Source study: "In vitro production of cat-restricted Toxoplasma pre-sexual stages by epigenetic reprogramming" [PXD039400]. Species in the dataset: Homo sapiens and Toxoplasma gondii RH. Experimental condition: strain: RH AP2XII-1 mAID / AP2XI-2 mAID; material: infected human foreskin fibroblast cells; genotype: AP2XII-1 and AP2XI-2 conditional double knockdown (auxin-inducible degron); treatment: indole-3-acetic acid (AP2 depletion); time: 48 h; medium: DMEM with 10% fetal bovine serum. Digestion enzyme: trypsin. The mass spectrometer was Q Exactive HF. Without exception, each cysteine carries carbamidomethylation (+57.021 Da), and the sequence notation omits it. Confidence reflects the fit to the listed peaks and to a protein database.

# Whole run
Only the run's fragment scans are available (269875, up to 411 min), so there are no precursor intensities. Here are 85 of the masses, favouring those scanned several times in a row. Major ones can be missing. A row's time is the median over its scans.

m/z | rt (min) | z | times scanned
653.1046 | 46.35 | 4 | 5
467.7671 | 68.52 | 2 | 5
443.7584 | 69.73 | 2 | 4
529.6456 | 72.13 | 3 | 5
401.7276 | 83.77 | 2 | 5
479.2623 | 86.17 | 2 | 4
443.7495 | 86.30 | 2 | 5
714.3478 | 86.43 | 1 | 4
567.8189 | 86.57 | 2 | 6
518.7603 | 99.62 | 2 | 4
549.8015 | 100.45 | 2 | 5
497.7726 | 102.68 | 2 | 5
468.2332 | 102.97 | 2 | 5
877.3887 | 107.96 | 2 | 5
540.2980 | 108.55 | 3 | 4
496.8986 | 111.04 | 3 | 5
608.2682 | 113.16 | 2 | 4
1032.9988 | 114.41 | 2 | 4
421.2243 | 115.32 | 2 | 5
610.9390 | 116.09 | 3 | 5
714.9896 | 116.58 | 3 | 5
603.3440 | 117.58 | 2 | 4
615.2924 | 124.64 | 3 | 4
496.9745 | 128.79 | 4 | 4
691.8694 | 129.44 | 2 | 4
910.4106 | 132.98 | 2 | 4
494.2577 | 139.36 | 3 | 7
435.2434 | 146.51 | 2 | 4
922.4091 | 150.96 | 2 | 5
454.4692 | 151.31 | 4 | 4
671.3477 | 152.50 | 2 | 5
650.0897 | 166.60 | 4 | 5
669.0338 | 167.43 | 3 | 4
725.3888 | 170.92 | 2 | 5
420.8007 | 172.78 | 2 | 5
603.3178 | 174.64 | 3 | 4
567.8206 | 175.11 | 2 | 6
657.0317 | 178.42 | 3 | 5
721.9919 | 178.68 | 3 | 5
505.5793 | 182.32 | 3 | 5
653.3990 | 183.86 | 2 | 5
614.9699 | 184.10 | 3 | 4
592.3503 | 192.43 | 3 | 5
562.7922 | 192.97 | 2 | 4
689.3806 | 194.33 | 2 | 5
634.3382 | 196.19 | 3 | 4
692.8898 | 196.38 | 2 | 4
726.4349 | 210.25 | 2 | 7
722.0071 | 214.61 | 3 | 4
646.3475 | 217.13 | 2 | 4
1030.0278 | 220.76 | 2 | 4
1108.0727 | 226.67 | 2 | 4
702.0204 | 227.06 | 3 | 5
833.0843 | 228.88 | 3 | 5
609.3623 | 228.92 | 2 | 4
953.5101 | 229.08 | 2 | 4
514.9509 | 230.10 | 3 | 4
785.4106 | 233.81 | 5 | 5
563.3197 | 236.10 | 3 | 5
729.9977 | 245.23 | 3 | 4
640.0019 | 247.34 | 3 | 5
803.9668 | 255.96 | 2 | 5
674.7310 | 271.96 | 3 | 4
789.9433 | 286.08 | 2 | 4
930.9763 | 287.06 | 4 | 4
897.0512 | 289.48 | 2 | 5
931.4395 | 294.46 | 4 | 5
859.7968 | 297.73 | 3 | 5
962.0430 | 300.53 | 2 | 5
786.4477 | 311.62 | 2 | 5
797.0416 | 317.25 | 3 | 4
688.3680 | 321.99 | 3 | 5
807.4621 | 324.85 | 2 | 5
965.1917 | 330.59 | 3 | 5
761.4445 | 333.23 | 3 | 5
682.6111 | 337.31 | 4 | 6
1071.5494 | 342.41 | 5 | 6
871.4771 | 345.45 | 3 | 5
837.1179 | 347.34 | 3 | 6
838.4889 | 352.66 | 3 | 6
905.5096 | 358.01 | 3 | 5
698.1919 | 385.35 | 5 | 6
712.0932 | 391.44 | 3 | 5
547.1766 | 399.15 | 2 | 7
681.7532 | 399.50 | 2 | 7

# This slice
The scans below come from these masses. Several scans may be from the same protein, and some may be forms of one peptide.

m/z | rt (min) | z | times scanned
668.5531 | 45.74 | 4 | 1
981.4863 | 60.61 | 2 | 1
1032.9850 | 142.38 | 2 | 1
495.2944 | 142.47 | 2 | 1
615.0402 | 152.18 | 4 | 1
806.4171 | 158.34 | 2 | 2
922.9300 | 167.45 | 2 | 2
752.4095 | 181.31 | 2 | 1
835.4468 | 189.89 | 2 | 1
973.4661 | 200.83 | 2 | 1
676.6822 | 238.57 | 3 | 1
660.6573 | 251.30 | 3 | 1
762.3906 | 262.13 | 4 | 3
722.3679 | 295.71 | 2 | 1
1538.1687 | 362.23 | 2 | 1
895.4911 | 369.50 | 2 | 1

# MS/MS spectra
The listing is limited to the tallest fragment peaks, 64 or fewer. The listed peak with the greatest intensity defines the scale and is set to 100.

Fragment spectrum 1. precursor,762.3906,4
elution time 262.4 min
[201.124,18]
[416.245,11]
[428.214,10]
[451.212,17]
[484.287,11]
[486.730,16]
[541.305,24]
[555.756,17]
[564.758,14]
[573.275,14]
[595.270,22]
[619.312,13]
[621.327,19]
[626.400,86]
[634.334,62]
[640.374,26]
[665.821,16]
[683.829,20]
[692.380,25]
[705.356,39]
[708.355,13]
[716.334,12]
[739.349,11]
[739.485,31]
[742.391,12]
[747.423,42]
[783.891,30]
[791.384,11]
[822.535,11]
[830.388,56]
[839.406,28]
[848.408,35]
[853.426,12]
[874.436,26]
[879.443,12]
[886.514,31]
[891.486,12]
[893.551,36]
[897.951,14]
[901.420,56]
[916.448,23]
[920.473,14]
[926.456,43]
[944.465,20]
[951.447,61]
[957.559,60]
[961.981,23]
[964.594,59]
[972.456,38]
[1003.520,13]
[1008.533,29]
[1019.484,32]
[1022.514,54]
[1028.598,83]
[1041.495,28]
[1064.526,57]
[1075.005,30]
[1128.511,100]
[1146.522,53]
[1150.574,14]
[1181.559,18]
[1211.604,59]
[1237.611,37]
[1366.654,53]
Assignment: DLAQLVLQQDAGVESIESQMQAAHSHIK
Match probability: 0.99
Runners-up: none
From: SNARE domain-containing protein (BN1205_045160, V4ZLS7, Toxoplasma gondii)
Peak identities: 201.124 -> a2; 428.214 -> b4; 484.287 -> y4; 541.305 -> b5; 619.312 -> y11^2; 640.374 -> b6; 683.829 -> y12^2; 692.380 -> y6; 705.356 -> y26^4; 783.891 -> y14^2; 839.406 -> y15-18^2; 848.408 -> y15^2; 874.436 -> y8-17; 891.486 -> y8; 897.951 -> y16^2; 916.448 -> y25^3; 926.456 -> y17^2; 961.981 -> y18^2; 1019.484 -> y19^2; 1022.514 -> y9; 1075.005 -> y20-17^2; 1150.574 -> y10; 1237.611 -> y11; 1366.654 -> y12
Probable co-eluting peptide: RGPFDAGEAASSLAAM(+15.99)LPLLQR [z=3] - 573.275 -> b5; 626.400 -> y5; 739.485 -> y6; 886.514 -> y7; 901.420 -> b9; 957.559 -> y8; 972.456 -> b10; 1028.598 -> y9; 1146.522 -> b12

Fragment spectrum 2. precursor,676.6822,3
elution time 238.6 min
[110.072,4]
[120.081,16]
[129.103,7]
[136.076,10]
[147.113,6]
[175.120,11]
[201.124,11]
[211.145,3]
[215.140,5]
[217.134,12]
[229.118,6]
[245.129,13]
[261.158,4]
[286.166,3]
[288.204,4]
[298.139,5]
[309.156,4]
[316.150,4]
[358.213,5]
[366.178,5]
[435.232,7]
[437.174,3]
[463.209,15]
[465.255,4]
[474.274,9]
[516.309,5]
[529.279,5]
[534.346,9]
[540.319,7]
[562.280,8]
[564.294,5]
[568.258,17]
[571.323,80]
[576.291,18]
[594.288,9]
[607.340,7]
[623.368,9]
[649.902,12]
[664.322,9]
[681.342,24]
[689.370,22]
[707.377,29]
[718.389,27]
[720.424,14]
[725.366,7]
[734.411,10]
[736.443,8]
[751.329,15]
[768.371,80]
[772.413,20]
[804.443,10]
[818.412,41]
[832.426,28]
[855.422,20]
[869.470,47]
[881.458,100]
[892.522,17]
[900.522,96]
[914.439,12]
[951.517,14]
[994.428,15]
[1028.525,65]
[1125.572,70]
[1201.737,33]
Assignment: LLGHLWFEAENFPEAVR
Match probability: 0.90
Runners-up: none
From: Tetratricopeptide repeat-containing protein (BN1205_029240, A0A0F7V8I5, Toxoplasma gondii)
Peak identities: 110.072 -> immonium H; 120.081 -> immonium F; 175.120 -> y1; 286.166 -> y5^2; 474.274 -> y4; 534.346 -> b5; 571.323 -> y5; 718.389 -> y6; 720.424 -> b6; 832.426 -> y7

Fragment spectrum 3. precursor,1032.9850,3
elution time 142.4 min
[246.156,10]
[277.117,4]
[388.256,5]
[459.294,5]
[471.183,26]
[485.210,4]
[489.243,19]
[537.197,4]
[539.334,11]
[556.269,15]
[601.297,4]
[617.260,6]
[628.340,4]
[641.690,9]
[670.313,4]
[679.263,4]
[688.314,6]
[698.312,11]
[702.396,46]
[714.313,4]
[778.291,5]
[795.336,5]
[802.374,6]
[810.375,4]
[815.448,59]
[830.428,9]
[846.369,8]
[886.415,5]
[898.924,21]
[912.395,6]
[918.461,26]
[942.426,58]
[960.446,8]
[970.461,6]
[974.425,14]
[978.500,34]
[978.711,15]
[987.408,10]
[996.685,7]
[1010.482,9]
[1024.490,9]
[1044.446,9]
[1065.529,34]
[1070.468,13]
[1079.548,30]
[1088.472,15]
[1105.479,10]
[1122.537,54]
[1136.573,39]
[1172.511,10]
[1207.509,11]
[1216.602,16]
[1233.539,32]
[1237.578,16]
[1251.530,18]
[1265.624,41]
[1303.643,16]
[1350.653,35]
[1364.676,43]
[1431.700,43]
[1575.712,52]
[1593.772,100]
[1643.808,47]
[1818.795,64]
Assignment: no confident match

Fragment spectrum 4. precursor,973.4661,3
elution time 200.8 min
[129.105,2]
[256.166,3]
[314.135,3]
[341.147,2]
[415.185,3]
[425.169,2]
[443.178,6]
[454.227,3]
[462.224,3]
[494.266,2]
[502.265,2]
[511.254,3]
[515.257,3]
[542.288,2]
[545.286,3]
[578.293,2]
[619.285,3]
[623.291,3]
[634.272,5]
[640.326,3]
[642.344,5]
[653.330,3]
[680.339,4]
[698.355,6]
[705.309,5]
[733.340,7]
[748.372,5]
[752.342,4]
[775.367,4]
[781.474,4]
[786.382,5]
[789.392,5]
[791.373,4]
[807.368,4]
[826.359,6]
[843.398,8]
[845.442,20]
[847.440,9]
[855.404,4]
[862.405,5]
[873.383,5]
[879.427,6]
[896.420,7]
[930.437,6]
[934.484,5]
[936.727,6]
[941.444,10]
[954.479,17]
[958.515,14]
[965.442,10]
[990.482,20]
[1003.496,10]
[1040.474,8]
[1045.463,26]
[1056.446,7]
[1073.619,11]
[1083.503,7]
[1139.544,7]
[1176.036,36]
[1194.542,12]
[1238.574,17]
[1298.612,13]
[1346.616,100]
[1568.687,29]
Assignment: no reliable match

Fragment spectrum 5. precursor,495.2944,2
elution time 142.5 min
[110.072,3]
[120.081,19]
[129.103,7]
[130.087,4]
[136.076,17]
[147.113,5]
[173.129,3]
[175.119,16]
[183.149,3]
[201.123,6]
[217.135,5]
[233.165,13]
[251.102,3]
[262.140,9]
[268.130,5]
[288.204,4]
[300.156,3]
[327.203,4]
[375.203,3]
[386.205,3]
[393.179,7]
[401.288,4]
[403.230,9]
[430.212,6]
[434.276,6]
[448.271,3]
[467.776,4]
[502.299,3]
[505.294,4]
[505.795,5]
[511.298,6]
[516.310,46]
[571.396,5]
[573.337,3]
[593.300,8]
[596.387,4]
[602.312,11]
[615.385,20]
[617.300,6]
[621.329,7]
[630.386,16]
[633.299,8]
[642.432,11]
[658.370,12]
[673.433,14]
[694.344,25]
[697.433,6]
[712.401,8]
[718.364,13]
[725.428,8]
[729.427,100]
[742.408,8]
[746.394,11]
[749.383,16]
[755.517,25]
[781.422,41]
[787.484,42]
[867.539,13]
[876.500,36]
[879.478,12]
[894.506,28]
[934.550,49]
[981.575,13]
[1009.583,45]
Assignment: LFNVILDR
Match probability: 0.99
Runners-up: none
From: Tetratricopeptide repeat-containing protein (BN1205_029240, A0A0F7V8I5, Toxoplasma gondii)
Peak identities: 120.081 -> immonium F; 175.119 -> y1; 233.165 -> a2; 327.203 -> NVI internal; 375.203 -> b3; 386.205 -> y3-17; 403.230 -> y3; 516.310 -> y4; 615.385 -> y5; 712.401 -> y6-17; 729.427 -> y6; 876.500 -> y7
Probable co-eluting peptide: KRPTLEGLNIYTVTMDK [z=4] - 147.113 -> y1; 262.140 -> y2; 393.179 -> y3; 593.300 -> y5; 596.387 -> b5; 694.344 -> y6; 725.428 -> b6; 1009.583 -> b9

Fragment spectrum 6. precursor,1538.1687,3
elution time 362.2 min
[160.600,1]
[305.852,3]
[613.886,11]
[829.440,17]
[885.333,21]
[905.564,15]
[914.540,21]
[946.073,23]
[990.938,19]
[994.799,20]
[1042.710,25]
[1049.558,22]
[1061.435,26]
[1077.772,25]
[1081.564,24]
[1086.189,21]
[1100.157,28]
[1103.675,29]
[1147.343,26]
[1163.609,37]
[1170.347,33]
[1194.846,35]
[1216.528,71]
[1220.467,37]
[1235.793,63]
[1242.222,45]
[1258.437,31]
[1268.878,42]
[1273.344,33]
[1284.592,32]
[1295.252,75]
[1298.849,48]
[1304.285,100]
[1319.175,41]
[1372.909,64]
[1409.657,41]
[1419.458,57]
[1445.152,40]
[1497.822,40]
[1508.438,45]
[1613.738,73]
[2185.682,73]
Assignment: unidentified

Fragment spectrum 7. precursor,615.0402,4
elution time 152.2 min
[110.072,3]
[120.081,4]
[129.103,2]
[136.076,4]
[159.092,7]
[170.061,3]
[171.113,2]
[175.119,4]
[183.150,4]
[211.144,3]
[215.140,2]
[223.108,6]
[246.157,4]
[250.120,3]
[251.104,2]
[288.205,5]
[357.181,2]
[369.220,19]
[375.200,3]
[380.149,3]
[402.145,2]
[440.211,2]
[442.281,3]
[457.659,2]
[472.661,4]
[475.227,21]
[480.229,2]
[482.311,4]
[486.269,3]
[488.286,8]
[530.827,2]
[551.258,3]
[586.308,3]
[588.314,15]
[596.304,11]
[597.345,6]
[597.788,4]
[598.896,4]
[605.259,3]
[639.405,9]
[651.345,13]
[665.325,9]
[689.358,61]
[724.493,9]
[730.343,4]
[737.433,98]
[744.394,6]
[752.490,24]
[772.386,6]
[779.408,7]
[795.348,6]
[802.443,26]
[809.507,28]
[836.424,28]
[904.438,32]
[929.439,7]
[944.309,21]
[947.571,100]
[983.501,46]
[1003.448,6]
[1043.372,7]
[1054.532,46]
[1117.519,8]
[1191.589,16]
Assignment: WNYWGGHLDHHAFGQYLEAR
Match probability: 0.99
Runners-up: none
From: Putative transmembrane protein (BN1205_033740, B9PSC6, Toxoplasma gondii)
Peak identities: 110.072 -> immonium H; 120.081 -> immonium F; 136.076 -> immonium Y; 159.092 -> immonium W; 175.119 -> y1; 246.157 -> y2; 375.200 -> y3; 488.286 -> y4; 596.304 -> y10^2; 651.345 -> y5; 665.325 -> y17^3; 779.408 -> y6; 836.424 -> y7; 904.438 -> y16^2; 983.501 -> y8; 1054.532 -> y9; 1191.589 -> y10

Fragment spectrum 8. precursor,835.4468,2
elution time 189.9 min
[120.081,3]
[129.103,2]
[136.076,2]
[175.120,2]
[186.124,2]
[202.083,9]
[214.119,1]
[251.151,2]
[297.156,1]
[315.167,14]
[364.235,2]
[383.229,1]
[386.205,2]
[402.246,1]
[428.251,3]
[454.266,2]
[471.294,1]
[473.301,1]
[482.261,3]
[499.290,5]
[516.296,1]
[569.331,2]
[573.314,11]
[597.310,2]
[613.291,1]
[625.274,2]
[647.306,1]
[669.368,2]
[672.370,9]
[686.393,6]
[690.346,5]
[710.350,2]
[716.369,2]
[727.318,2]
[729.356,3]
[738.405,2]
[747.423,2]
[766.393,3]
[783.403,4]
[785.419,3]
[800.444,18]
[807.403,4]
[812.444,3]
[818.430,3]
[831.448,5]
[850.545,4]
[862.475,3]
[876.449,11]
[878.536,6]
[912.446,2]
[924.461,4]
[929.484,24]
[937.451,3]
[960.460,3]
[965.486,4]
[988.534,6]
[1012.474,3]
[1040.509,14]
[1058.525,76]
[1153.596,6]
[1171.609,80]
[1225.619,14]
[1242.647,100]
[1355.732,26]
Assignment: SNLLAIEENLGNLNR
Match probability: 0.99
Runners-up: none
From: SNARE domain-containing protein (BN1205_045160, V4ZLS7, Toxoplasma gondii)
Peak identities: 175.120 -> y1; 202.083 -> b2; 297.156 -> b3-18; 315.167 -> b3; 402.246 -> y3; 428.251 -> b4; 471.294 -> a5; 482.261 -> b5-17; 499.290 -> b5; 516.296 -> y4; 573.314 -> y5; 669.368 -> y6-17; 686.393 -> y6; 800.444 -> y7; 929.484 -> y8; 1040.509 -> y9-18; 1058.525 -> y9; 1153.596 -> y10-18; 1171.609 -> y10; 1225.619 -> y11-17; 1242.647 -> y11; 1355.732 -> y12

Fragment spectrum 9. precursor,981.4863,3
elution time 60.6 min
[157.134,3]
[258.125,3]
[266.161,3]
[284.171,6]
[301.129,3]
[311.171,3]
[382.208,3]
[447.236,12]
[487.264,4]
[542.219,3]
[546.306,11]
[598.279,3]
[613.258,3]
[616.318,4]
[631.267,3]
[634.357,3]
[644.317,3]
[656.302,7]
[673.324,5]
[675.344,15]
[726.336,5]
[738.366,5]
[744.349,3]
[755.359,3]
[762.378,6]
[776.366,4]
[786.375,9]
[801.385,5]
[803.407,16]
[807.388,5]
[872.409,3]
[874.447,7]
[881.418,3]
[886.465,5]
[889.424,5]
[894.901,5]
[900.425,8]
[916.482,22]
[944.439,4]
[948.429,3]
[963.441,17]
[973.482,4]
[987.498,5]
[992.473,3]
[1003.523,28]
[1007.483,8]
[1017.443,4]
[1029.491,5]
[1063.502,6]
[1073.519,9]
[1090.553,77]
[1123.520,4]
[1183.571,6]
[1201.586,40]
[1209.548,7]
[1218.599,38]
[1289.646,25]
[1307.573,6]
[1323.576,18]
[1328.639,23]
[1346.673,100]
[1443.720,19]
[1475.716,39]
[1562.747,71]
Assignment: no peptide assigned
Some peaks fit a peptide that may have been co-isolated: AIGSASEGAQSSLQEVYHK [z=2] - 284.171 -> y2; 447.236 -> y3; 546.306 -> y4; 675.344 -> y5; 744.349 -> b9; 803.407 -> y6; 872.409 -> b10; 1003.523 -> y8; 1090.553 -> y9; 1289.646 -> y11; 1346.673 -> y12; 1475.716 -> y13; 1562.747 -> y14

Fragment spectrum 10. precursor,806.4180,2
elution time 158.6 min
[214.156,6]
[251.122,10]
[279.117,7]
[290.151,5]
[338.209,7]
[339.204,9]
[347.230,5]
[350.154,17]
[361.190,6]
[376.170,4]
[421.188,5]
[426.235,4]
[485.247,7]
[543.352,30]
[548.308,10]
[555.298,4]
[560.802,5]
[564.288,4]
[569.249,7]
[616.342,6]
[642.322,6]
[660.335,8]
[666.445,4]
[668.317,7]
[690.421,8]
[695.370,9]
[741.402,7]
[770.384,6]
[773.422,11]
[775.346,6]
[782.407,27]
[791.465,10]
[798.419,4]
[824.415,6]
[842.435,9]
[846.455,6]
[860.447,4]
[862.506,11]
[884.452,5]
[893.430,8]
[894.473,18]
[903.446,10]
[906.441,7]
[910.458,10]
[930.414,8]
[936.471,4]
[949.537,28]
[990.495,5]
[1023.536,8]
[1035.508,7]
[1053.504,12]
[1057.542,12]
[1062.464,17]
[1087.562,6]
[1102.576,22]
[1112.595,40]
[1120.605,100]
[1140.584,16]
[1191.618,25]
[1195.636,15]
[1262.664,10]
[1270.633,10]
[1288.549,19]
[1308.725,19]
Assignment: MFAAAPLQSFSVTNK
Match probability: 0.99
Runners-up: none
From: Putative transmembrane protein (BN1205_033740, B9PSC6, Toxoplasma gondii)
Peak identities: 251.122 -> a2; 279.117 -> b2; 290.151 -> FAA internal; 339.204 -> PLQ internal; 350.154 -> b3; 421.188 -> b4; 426.235 -> PLQS internal; 548.308 -> y5; 560.802 -> y10^2; 660.335 -> PLQSFS internal; 695.370 -> y6; 782.407 -> y7; 893.430 -> y8-17; 910.458 -> y8; 1023.536 -> y9; 1102.576 -> y10-18; 1120.605 -> y10; 1191.618 -> y11; 1262.664 -> y12

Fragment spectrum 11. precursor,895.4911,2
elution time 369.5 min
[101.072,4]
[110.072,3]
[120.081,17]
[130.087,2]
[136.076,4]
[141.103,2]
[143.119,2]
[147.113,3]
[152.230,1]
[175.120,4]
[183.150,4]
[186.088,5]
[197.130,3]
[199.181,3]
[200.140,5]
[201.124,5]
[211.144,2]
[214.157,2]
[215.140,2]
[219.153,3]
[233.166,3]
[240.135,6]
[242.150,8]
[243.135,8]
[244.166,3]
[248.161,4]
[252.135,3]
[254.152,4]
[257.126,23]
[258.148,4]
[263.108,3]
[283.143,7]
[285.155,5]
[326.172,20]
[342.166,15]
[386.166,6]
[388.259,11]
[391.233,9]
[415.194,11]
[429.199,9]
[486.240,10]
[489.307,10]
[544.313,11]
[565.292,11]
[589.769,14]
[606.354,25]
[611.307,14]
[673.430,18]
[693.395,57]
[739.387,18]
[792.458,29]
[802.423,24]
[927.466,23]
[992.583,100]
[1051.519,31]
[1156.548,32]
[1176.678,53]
Assignment: AGQIEDAISLVSAFLQK
Match probability: 0.98
Runners-up: none
From: Tetratricopeptide repeat-containing protein (BN1205_029240, A0A0F7V8I5, Toxoplasma gondii)
Peak identities: 101.072 -> a2; 120.081 -> immonium F; 130.087 -> y1-17; 147.113 -> y1; 186.088 -> GQ internal; 201.124 -> IS internal; 214.157 -> QI-28 internal; 215.140 -> IE-28 internal; 242.150 -> QI internal; 243.135 -> IE internal; 257.126 -> b3; 258.148 -> y2-17; 388.259 -> y3; 429.199 -> IEDA internal; 606.354 -> y5; 693.395 -> y6; 792.458 -> y7; 992.583 -> y9; 1176.678 -> y11

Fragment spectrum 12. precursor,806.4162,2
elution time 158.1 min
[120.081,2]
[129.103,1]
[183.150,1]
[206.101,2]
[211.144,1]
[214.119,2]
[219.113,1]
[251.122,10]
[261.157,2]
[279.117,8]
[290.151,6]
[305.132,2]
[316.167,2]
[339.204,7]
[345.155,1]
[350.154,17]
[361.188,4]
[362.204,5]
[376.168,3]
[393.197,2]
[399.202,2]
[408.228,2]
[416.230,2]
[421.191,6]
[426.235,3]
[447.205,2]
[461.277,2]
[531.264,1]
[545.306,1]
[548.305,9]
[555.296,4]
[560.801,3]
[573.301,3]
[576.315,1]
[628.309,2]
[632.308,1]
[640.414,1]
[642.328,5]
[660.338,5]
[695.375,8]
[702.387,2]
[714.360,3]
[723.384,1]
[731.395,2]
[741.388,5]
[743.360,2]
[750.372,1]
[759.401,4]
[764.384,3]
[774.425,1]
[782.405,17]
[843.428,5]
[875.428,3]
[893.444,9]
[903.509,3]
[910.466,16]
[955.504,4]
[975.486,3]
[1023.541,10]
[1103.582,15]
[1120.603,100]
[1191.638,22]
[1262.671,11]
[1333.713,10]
The same precursor as scan 10. The peaks in common include that scan's y6, y7, y8, y9, y10, y10^2, y11 and y12.
Assignment: MFAAAPLQSFSVTNK
Match probability: 0.99
Runners-up: none
From: Putative transmembrane protein (BN1205_033740, B9PSC6, Toxoplasma gondii)
Peak identities: 120.081 -> immonium F; 129.103 -> y1-18; 183.150 -> PL-28 internal; 211.144 -> PL internal; 214.119 -> AAA internal; 219.113 -> FA internal; 251.122 -> a2; 261.157 -> y2; 279.117 -> b2; 290.151 -> FAA internal; 339.204 -> PLQ internal; 350.154 -> b3; 361.188 -> FAAA internal; 362.204 -> y3; 393.197 -> a4; 421.191 -> b4; 426.235 -> PLQS internal; 461.277 -> y4; 548.305 -> y5; 560.801 -> y10^2; 573.301 -> PLQSF internal; 660.338 -> PLQSFS internal; 695.375 -> y6; 782.405 -> y7; 893.444 -> y8-17; 910.466 -> y8; 1023.541 -> y9; 1103.582 -> y10-17; 1120.603 -> y10; 1191.638 -> y11; 1262.671 -> y12; 1333.713 -> y13

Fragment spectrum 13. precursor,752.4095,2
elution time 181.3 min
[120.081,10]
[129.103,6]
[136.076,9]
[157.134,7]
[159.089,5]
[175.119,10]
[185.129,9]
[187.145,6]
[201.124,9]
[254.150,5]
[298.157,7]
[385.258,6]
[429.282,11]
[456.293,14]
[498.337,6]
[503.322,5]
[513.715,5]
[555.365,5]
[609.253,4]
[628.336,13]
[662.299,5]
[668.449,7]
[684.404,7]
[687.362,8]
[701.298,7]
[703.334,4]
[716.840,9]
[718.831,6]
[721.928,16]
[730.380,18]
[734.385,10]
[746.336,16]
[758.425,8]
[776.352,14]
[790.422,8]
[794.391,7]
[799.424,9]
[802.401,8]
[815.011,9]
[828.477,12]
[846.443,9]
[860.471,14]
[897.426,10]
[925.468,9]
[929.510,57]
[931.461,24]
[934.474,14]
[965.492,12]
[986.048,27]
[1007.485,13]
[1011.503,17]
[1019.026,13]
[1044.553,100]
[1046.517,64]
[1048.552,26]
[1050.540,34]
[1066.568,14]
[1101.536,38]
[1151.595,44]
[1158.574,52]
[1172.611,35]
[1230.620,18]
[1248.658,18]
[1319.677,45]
Assignment: ALFQDTCLVAPLR
Match probability: 0.90
Runners-up: none
From: Tetratricopeptide repeat-containing protein (BN1205_029240, A0A0F7V8I5, Toxoplasma gondii)
Peak identities: 120.081 -> immonium F; 157.134 -> a2; 175.119 -> y1; 185.129 -> b2; 385.258 -> y3; 456.293 -> y4; 555.365 -> y5; 668.449 -> y6; 828.477 -> y7; 1044.553 -> y9; 1101.536 -> b10-18; 1172.611 -> y10; 1319.677 -> y11

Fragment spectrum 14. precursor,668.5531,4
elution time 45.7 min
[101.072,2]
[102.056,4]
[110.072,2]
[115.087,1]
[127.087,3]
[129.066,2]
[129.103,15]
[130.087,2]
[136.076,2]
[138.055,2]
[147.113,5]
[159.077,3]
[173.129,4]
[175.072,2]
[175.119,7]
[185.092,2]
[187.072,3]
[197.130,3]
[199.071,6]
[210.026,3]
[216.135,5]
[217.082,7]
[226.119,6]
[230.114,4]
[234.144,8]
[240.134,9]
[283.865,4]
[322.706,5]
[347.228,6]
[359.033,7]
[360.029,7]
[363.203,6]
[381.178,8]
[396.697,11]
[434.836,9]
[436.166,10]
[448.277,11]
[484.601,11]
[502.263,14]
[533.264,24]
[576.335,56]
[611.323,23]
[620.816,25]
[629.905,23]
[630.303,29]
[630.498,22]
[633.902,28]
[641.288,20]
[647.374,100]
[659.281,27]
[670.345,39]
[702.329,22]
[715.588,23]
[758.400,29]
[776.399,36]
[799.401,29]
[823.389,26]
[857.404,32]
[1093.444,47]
Assignment: LSKEDECTEN(+0.98)GKETDSAEAGATISK
Match probability: 0.90
Runners-up: none
From: Tetratricopeptide repeat-containing protein (BN1205_029240, A0A0F7V8I5, Toxoplasma gondii)
Peak identities: 102.056 -> immonium E; 129.103 -> y1-18; 130.087 -> y1-17; 147.113 -> y1; 173.129 -> a2; 216.135 -> y2-18; 230.114 -> GAT internal; 234.144 -> y2; 347.228 -> y3; 448.277 -> y4; 576.335 -> y6; 647.374 -> y7; 702.329 -> b6; 758.400 -> y8-18

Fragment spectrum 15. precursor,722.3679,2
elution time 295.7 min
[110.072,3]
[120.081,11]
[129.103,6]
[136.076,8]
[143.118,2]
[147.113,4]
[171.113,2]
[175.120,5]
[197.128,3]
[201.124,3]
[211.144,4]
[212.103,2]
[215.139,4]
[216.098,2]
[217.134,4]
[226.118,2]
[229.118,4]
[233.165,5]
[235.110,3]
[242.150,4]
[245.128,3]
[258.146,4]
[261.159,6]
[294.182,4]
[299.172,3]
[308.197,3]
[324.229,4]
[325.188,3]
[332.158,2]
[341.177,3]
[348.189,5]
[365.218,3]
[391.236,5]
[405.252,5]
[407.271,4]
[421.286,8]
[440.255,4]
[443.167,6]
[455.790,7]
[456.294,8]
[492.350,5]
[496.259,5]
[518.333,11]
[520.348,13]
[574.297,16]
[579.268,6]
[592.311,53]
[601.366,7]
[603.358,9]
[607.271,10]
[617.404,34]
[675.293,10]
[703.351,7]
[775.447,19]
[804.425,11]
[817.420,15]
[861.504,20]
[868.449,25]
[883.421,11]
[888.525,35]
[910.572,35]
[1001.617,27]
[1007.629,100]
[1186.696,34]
Assignment: unassigned

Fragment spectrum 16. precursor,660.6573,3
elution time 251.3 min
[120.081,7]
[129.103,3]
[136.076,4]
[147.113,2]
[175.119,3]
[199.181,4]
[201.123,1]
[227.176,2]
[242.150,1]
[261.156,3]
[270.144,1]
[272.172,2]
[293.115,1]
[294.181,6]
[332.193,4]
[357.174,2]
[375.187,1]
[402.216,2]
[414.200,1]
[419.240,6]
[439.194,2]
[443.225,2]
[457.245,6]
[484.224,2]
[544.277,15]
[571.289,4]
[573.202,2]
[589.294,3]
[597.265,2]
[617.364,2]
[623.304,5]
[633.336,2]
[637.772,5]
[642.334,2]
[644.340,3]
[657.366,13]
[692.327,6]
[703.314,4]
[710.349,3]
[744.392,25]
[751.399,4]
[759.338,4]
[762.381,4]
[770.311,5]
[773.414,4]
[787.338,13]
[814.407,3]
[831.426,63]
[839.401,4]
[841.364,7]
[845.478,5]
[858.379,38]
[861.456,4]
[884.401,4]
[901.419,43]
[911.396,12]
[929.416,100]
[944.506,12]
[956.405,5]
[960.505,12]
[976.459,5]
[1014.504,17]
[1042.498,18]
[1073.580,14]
Assignment: THAEIASFFDVENMLQK
Match probability: 0.90
Runners-up: none
From: Putative transmembrane protein (BN1205_033740, B9PSC6, Toxoplasma gondii)
Peak identities: 120.081 -> immonium F; 129.103 -> y1-18; 147.113 -> y1; 439.194 -> b4; 623.304 -> b6; 633.336 -> y5; 692.327 -> b7-18; 710.349 -> b7; 762.381 -> y6; 839.401 -> b8-18; 861.456 -> y7; 976.459 -> y8

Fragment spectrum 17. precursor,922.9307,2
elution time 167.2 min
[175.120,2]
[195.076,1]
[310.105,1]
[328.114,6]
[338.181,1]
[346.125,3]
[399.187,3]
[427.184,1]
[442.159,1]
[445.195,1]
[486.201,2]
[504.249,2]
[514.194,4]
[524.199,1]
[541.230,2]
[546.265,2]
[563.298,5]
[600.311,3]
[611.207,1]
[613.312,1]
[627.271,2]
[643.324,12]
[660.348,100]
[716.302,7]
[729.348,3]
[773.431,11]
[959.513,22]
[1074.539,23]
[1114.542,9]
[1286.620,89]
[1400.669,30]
Assignment: ETDVNPDDWIPPQYR
Match probability: 0.99
Runners-up: none
From: Putative transmembrane protein (BN1205_033740, B9PSC6, Toxoplasma gondii)
Peak identities: 175.120 -> y1; 328.114 -> b3-18; 338.181 -> y2; 346.125 -> b3; 427.184 -> b4-18; 442.159 -> NPDD internal; 445.195 -> b4; 514.194 -> PDDW internal; 541.230 -> b5-18; 546.265 -> y4-17; 563.298 -> y4; 643.324 -> y5-17; 660.348 -> y5; 773.431 -> y6; 959.513 -> y7; 1074.539 -> y8; 1286.620 -> y10; 1400.669 -> y11

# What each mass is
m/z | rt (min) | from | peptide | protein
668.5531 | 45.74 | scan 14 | LSKEDECTEN(+0.98)GKETDSAEAGATISK | Tetratricopeptide repeat-containing protein (A0A0F7V8I5)
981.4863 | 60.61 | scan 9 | no label | -
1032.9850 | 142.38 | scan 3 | no label | -
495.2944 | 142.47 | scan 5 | LFNVILDR | Tetratricopeptide repeat-containing protein (A0A0F7V8I5)
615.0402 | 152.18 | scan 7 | WNYWGGHLDHHAFGQYLEAR | Putative transmembrane protein (B9PSC6)
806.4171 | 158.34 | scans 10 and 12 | MFAAAPLQSFSVTNK | Putative transmembrane protein (B9PSC6)
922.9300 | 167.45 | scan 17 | ETDVNPDDWIPPQYR | Putative transmembrane protein (B9PSC6)
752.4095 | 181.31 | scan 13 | ALFQDTCLVAPLR | Tetratricopeptide repeat-containing protein (A0A0F7V8I5)
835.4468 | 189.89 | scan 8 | SNLLAIEENLGNLNR | SNARE domain-containing protein (V4ZLS7)
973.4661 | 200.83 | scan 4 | no label | -
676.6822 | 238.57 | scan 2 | LLGHLWFEAENFPEAVR | Tetratricopeptide repeat-containing protein (A0A0F7V8I5)
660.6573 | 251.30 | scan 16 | THAEIASFFDVENMLQK | Putative transmembrane protein (B9PSC6)
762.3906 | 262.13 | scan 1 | DLAQLVLQQDAGVESIESQMQAAHSHIK | SNARE domain-containing protein (V4ZLS7)
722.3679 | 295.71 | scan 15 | no label | -
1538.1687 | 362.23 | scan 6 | no label | -
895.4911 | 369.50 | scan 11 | AGQIEDAISLVSAFLQK | Tetratricopeptide repeat-containing protein (A0A0F7V8I5)

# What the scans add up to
- Scans 1 and 8: 2 peptides of SNARE domain-containing protein (BN1205_045160, V4ZLS7, Toxoplasma gondii). These scans cover residues 67-81 and 306-333 of its 494 residues.
- Scans 2, 5, 11, 13 and 14: 5 peptides of Tetratricopeptide repeat-containing protein (BN1205_029240, A0A0F7V8I5, Toxoplasma gondii). These scans cover residues 248-260, 450-466, 551-575, 615-622 and 648-664 of its 995 residues.
- Scans 7, 10, 12, 16 and 17: 4 peptides of Putative transmembrane protein (BN1205_033740, B9PSC6, Toxoplasma gondii). These scans cover residues 30-44, 100-116, 175-194 and 201-215 of its 218 residues.